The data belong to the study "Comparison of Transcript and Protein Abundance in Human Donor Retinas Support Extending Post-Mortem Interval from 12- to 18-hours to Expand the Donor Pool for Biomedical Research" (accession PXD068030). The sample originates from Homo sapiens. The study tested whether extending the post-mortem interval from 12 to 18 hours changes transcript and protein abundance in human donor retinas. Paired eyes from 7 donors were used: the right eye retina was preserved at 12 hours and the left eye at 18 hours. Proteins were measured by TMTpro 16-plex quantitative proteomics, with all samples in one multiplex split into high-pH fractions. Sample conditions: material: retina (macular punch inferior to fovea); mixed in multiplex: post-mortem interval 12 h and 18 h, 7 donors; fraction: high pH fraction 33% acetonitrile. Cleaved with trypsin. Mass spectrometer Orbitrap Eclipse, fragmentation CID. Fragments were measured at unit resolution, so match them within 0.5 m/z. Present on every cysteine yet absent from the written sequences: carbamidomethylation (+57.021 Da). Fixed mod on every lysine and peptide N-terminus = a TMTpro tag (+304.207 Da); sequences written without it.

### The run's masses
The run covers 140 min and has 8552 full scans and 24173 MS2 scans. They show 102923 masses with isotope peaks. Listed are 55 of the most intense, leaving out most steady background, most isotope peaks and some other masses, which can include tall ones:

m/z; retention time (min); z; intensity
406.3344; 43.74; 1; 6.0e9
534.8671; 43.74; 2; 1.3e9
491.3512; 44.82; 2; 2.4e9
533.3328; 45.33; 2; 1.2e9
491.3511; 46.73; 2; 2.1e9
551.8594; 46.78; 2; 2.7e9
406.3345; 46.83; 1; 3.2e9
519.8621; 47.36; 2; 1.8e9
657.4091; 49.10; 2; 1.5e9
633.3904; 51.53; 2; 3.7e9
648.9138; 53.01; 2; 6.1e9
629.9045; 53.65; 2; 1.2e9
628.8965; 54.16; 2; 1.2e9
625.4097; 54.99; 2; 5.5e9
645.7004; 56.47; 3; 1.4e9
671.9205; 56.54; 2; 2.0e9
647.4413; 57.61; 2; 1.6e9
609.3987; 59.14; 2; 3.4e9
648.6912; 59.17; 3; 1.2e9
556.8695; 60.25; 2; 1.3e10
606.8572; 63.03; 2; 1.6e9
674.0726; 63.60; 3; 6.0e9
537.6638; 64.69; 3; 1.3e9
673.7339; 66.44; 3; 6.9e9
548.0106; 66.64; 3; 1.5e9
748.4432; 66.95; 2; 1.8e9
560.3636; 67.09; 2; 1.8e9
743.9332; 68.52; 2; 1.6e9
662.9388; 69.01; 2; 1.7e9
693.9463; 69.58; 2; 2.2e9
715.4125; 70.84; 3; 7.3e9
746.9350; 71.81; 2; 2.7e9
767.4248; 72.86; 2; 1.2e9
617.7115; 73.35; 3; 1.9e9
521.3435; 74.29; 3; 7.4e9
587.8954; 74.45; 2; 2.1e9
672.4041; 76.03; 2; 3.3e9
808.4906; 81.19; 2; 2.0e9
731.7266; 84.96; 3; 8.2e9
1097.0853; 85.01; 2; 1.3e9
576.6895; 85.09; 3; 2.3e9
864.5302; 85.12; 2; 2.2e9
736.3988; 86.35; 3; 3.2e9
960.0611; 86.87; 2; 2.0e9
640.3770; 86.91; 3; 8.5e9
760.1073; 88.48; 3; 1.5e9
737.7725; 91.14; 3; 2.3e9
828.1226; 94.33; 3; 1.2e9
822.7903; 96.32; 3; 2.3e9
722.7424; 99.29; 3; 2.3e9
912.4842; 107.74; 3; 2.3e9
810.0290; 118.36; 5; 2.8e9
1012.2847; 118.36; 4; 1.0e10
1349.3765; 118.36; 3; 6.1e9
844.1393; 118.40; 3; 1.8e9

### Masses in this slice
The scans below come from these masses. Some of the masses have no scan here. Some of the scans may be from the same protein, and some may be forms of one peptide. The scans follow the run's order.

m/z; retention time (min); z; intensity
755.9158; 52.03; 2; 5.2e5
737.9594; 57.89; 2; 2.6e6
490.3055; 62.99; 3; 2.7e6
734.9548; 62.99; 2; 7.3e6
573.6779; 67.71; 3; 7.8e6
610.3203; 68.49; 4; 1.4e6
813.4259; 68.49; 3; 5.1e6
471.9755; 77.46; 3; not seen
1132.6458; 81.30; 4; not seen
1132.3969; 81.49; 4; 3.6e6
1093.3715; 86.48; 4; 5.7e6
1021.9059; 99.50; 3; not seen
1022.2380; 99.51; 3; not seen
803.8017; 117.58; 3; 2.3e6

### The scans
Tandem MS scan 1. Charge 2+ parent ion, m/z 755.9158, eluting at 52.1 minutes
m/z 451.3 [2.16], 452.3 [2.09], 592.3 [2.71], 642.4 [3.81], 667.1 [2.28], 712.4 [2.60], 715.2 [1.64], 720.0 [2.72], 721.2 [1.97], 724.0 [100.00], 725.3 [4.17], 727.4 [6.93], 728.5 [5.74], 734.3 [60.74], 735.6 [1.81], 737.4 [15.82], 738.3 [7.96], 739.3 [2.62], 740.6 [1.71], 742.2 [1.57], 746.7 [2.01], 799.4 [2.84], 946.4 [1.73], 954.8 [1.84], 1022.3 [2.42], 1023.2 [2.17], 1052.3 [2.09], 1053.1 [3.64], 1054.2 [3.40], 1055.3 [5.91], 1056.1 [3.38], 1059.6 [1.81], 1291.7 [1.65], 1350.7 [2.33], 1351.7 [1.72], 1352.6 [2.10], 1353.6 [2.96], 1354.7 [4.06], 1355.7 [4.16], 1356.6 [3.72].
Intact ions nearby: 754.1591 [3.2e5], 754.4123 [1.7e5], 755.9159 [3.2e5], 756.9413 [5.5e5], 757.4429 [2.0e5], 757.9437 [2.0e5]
Top candidate: M[Oxidation]LFSTCK
Est. probability: 90%
What each peak is:
451.3: y1

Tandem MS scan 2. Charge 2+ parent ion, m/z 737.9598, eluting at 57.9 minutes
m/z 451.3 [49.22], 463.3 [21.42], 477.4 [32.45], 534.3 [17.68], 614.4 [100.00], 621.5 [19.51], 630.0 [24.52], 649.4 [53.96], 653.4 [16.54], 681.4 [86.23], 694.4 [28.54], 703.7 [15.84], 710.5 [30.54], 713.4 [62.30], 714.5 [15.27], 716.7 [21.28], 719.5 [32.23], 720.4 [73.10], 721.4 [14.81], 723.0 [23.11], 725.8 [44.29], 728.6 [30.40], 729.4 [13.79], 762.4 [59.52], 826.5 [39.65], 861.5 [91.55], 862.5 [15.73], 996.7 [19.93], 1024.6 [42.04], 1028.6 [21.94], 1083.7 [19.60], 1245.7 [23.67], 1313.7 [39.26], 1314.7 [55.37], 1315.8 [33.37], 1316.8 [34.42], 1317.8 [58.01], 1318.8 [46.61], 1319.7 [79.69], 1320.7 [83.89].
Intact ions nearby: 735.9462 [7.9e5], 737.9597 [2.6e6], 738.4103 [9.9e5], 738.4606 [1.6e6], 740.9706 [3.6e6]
Top candidate: SSGLLVYK
Est. probability: 99%
What each peak is:
451.3: y1 or a2
614.4: y2
649.4: b4
713.4: y3
714.5: y3 isotope
728.6: precursor-H2O^2+
762.4: b5
826.5: y4
861.5: b6
862.5: b6 isotope
996.7: y6
1024.6: b7
1083.7: y7

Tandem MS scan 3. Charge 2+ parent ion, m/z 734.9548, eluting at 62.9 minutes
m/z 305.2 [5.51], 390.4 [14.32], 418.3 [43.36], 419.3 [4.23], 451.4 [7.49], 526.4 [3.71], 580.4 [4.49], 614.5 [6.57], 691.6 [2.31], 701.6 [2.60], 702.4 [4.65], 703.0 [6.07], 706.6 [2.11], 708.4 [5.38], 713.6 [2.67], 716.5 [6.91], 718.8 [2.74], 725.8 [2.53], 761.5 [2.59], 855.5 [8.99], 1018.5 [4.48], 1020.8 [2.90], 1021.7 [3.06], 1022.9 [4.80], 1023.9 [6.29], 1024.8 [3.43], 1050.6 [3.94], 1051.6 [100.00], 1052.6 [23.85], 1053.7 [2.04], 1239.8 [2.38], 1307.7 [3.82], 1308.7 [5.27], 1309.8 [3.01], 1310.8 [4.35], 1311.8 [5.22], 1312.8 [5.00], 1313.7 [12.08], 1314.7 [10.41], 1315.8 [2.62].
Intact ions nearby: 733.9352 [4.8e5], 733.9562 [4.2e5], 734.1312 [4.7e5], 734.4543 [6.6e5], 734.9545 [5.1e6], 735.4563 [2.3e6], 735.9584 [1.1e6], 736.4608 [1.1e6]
Top candidate: IPVFQEK
Est. probability: 98%
What each peak is:
390.4: a1
418.3: b1
419.3: b1 isotope
451.4: y1
526.4: y6^2+
580.4: y2
614.5: b3
708.4: y3
761.5: b4
855.5: y4
1018.5: b6
1051.6: y6
1052.6: y6 isotope

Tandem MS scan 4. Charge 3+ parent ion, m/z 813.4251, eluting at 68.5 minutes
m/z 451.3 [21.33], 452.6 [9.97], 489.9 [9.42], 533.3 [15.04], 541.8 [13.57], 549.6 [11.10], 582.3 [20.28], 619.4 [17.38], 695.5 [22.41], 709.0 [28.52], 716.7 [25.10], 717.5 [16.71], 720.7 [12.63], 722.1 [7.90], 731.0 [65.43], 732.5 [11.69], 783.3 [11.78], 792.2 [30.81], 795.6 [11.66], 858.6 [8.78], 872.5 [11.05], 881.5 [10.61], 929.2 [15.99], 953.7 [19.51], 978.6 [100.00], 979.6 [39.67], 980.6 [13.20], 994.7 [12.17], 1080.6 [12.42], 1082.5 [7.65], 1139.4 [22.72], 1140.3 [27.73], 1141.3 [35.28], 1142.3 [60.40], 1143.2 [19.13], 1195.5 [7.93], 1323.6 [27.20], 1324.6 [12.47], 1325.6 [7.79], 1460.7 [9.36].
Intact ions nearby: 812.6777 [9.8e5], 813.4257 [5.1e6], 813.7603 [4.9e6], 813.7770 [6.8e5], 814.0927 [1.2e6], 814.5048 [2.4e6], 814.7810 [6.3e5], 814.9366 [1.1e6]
Top candidate: LDCTQCLQHPWLMK
Est. probability: 99%
What each peak is:
451.3: y1
489.9: y5^2+
533.3: b2
541.8: b6^2+
582.3: y2
695.5: y3
722.1: b9-H2O^2+
731.0: b9^2+
872.5: b11^2+
881.5: y4
929.2: b12^2+
953.7: y12^2+
978.6: y5
979.6: y5 isotope
994.7: b13^2+
1082.5: b6
1195.5: b7
1323.6: b8
1324.6: b8 isotope
1460.7: b9

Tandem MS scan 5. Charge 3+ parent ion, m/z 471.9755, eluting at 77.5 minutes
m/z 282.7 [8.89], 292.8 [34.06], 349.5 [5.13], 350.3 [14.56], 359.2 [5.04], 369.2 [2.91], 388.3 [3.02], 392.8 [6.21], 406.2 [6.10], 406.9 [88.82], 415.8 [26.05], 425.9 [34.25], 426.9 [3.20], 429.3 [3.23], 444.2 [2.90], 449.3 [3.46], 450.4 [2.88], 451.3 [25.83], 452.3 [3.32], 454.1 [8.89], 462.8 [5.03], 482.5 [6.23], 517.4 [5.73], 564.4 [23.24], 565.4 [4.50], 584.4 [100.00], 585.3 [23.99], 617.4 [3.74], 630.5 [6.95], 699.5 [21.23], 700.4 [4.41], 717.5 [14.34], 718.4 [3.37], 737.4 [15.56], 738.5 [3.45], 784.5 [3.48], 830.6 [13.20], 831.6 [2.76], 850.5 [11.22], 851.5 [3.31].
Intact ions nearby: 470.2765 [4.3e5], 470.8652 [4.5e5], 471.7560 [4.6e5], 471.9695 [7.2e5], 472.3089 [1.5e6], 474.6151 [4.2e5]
Top candidate: LVLSLPVNVR
Est. probability: 99%
What each peak is:
292.8: y5^2+
349.5: y6^2+
388.3: y3
392.8: y7^2+
406.9: b5-H2O^2+
415.8: b5^2+
449.3: y8^2+
517.4: b2
584.4: y5
585.3: y5 isotope
630.5: b3
699.5: b4-H2O
700.4: b4-H2O isotope
717.5: b4
718.4: b4 isotope
784.5: y7
830.6: b5
831.6: b5 isotope

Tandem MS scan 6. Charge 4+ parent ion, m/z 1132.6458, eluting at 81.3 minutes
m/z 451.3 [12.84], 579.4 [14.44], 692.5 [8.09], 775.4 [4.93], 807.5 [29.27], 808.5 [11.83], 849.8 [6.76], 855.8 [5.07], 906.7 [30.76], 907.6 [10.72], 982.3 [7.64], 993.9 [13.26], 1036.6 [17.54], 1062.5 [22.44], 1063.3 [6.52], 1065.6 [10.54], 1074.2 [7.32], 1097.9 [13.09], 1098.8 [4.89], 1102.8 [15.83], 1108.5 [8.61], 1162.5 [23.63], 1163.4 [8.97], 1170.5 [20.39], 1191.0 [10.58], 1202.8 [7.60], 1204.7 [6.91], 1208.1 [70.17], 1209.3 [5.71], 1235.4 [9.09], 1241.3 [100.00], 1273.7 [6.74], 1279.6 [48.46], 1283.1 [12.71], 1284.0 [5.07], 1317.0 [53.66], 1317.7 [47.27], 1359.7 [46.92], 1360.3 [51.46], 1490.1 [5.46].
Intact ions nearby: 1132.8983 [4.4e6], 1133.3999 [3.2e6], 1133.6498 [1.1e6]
Top candidate: RKPVLPALTINPTIAEGPSPTSEGASEANLVDLQK as its M+1 isotope
Est. probability: 70%
Other candidates: RKPVLPALTIN[Deamidated]PTIAEGPSPTSEGASEANLVDLQK (15%)
What each peak is (top candidate):
451.3: y1
579.4: y2
692.5: y3
807.5: y4
808.5: y4 isotope
855.8: b19^3+
906.7: y5
907.6: y5 isotope
982.3: y16^2+
993.9: b23^3+
1036.6: b25^3+
1062.5: b14^2+
1074.2: y18^2+
1097.9: b15^2+
1102.8: y19^2+
1108.5: b27^3+
1162.5: b16^2+
1191.0: b17^2+
1204.7: y8
1208.1: b30^3+
1283.1: b19^2+
1317.0: b33^3+
1359.7: b34^3+
1490.1: b23^2+

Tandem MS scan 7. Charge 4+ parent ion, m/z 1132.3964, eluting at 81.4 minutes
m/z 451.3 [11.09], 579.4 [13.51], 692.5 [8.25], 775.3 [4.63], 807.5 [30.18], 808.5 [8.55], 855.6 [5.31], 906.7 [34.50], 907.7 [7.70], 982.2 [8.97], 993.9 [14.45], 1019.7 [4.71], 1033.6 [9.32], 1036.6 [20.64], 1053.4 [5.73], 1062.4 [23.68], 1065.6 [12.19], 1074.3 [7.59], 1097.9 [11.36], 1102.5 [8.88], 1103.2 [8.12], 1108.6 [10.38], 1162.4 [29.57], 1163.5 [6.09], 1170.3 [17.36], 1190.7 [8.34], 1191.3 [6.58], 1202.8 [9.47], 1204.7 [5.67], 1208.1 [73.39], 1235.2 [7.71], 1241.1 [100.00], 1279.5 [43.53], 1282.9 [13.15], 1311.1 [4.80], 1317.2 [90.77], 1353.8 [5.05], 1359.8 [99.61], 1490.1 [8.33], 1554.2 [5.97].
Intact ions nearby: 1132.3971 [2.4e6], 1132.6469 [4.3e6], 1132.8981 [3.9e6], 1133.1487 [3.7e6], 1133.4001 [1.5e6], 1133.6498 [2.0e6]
Top candidate: RKPVLPALTINPTIAEGPSPTSEGASEANLVDLQK
Est. probability: 90%
What each peak is:
451.3: y1
579.4: y2
692.5: y3
807.5: y4
808.5: y4 isotope
855.6: b19^3+
906.7: y5
907.7: y5 isotope
982.2: y16^2+
993.9: b23^3+
1019.7: y6
1036.6: b25^3+
1062.4: b14^2+
1074.3: y18^2+
1097.9: b15^2+
1102.5: y19^2+
1108.6: b27^3+
1162.4: b16^2+
1170.3: b29^3+
1190.7: b17^2+
1202.8: y21^2+ or b5
1204.7: y8
1208.1: b30^3+
1241.1: b31^3+
1279.5: b32^3+
1282.9: b19^2+ or b6-NH3
1317.2: b33^3+
1353.8: b7-NH3
1359.8: b34^3+
1490.1: b23^2+
1554.2: b25^2+

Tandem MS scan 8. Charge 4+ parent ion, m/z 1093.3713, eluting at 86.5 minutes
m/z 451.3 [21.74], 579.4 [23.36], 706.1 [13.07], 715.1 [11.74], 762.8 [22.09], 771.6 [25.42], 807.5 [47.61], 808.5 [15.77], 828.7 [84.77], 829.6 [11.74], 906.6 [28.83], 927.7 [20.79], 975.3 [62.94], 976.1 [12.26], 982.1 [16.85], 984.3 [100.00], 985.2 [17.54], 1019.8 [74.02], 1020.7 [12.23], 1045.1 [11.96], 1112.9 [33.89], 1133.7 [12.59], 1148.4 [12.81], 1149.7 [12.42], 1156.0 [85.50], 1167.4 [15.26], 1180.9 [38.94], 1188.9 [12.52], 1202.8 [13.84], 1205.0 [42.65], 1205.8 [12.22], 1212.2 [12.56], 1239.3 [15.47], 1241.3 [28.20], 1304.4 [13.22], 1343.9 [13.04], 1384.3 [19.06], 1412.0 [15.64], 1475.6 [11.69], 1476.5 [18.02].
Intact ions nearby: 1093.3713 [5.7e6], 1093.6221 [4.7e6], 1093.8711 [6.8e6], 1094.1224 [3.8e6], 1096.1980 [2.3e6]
Compared with scan 7, this peptide measures about 156.10 Da lighter. The peaks in common include scan 7's y1, y2, y4, y5 and y16^2+. Moved by the same mass, divided by the ion's charge: that scan's b14^2+ to 984.3 (b13^2+ here), b17^2+ to 1112.9 (b16^2+ here), b23^2+ to 1412.0 (b22^2+ here).
Top candidate: KPVLPALTINPTIAEGPSPTSEGASEANLVDLQK
Est. probability: 99%
What each peak is:
451.3: y1
579.4: y2
715.1: b8^2+
771.6: b9^2+
807.5: y4
808.5: y4 isotope
828.7: b10^2+
906.6: y5
927.7: b12^2+
982.1: y16^2+
984.3: b13^2+
1019.8: y6 or b14^2+
1112.9: b16^2+
1133.7: y7
1167.4: y20^2+
1202.8: y21^2+
1205.0: b18^2+
1412.0: b22^2+

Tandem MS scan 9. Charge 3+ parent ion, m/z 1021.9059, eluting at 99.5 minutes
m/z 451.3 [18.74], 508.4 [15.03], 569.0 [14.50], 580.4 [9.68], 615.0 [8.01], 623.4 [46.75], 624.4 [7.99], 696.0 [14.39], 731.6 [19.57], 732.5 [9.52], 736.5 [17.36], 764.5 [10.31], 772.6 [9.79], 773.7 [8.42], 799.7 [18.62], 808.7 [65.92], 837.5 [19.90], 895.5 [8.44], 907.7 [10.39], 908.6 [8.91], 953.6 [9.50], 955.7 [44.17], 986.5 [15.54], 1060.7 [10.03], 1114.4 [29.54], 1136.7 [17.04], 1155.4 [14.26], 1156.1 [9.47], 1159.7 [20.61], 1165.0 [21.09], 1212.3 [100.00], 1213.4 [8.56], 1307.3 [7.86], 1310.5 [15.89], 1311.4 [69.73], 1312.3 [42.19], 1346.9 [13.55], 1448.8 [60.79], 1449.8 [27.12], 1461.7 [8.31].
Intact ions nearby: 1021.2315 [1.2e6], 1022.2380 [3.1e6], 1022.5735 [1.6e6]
Top candidate: LLLQCQVSSDPPATIIWTLN[Deamidated]GK
Est. probability: 90%
What each peak is:
451.3: y1
508.4: y2
569.0: y7^2+
580.4: b7^2+
623.4: y3
624.4: y3 isotope
736.5: y4
764.5: b11-H2O^2+
772.6: b4
799.7: y12-H2O^2+
808.7: y12^2+
837.5: y5
955.7: b15-H2O^2+
1060.7: b6
1114.4: b17^2+
1136.7: y7
1159.7: b7
1165.0: b18^2+
1212.3: b19-H2O^2+
1307.3: b21^2+
1448.8: b10
1449.8: b10 isotope

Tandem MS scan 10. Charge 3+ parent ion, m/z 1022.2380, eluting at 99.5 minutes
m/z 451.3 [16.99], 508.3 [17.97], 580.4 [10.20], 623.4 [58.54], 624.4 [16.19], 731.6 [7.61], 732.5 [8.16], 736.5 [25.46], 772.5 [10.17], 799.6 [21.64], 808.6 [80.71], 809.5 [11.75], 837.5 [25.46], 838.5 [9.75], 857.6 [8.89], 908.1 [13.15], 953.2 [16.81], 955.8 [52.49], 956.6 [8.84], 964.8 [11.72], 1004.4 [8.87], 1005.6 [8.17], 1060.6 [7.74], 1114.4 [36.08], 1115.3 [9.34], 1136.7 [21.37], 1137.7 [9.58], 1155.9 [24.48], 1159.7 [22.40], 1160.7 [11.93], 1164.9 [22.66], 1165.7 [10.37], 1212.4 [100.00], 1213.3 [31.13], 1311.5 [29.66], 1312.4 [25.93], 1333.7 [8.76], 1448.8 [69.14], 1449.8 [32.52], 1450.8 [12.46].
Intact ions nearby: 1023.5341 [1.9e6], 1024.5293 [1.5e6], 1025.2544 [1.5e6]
Top candidate: LLLQCQVSSDPPATIIWTLN[Deamidated]GK as its M+1 isotope
Est. probability: 90%
What each peak is:
451.3: y1
508.3: y2
580.4: b7^2+
623.4: y3
624.4: y3 isotope
736.5: y4
772.5: b4
799.6: y12-H2O^2+
808.6: y12^2+
837.5: y5
838.5: y5 isotope
908.1: b14^2+
953.2: y15^2+
955.8: b15-H2O^2+
964.8: b15^2+
1060.6: b6
1114.4: b17^2+
1136.7: y7
1137.7: y7 isotope
1155.9: b18-H2O^2+
1159.7: b7
1160.7: b7 isotope
1164.9: b18^2+
1212.4: b19-H2O^2+
1448.8: b10
1449.8: b10 isotope

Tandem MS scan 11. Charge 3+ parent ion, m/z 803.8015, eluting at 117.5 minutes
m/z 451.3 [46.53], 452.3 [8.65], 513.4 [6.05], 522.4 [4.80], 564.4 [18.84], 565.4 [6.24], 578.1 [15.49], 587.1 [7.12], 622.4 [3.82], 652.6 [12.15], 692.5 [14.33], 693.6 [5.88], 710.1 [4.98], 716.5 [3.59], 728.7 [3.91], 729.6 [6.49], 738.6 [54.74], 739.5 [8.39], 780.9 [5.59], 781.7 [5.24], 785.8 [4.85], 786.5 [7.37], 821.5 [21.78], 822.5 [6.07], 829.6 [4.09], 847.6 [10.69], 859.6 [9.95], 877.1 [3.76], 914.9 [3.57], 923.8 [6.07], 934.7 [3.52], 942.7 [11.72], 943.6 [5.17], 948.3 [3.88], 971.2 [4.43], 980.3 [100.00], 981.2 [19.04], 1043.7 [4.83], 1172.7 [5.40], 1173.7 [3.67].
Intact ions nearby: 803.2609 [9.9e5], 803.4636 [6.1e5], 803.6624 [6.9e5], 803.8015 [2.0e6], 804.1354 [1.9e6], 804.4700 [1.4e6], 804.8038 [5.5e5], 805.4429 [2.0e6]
Top candidate: VLAQLLTEMDGIEQLK
Est. probability: 99%
What each peak is:
451.3: y1
452.3: y1 isotope
564.4: y2
565.4: y2 isotope
578.1: b8-H2O^2+
587.1: b8^2+
652.6: b9^2+
692.5: y3
693.6: y3 isotope
710.1: b10^2+
716.5: b4
738.6: b11^2+
821.5: y4
822.5: y4 isotope
829.6: b5
847.6: y12^2+
859.6: b13^2+
934.7: y5
942.7: b6
943.6: b6 isotope
980.3: b15^2+
1043.7: b7
1172.7: b8
1173.7: b8 isotope

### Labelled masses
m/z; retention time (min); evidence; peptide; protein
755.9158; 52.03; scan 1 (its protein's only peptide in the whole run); M[Oxidation]LFSTCK; CROT (rests on one peptide)
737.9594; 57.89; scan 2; SSGLLVYK; EPB41
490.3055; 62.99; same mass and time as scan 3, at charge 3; IPVFQEK; MOXD1
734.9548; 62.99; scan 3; IPVFQEK; MOXD1
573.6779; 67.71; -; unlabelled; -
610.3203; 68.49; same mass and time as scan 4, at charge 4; LDCTQCLQHPWLMK; MYLK
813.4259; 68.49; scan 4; LDCTQCLQHPWLMK; MYLK
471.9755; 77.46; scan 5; LVLSLPVNVR; MOXD1
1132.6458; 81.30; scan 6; RKPVLPALTINPTIAEGPSPTSEGASEANLVDLQK as its M+1 isotope (uncertain); MAP2K2
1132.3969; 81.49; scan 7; RKPVLPALTINPTIAEGPSPTSEGASEANLVDLQK; MAP2K2
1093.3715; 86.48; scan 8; KPVLPALTINPTIAEGPSPTSEGASEANLVDLQK; MAP2K2
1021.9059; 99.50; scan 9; LLLQCQVSSDPPATIIWTLN[Deamidated]GK; MYLK
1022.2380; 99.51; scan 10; LLLQCQVSSDPPATIIWTLN[Deamidated]GK as its M+1 isotope; MYLK
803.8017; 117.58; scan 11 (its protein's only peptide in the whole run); VLAQLLTEMDGIEQLK; AFG2A (rests on one peptide)

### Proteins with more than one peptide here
- Scans 3 and 5: 2 peptides of DBH-like monooxygenase protein 1 (MOXD1, Q6UVY6). These scans cover residues 210-216 and 540-549 of its 613 residues.
- Scans 4, 9 and 10: 2 peptides of Myosin light chain kinase, smooth muscle (MYLK, Q15746). These scans cover residues 1115-1136 and 1708-1721 of its 1914 residues.
- Scans 6, 7 and 8: 2 peptides of Dual specificity mitogen-activated protein kinase kinase 2 (MAP2K2, P36507). These scans cover residues 5-39 of its 400 residues.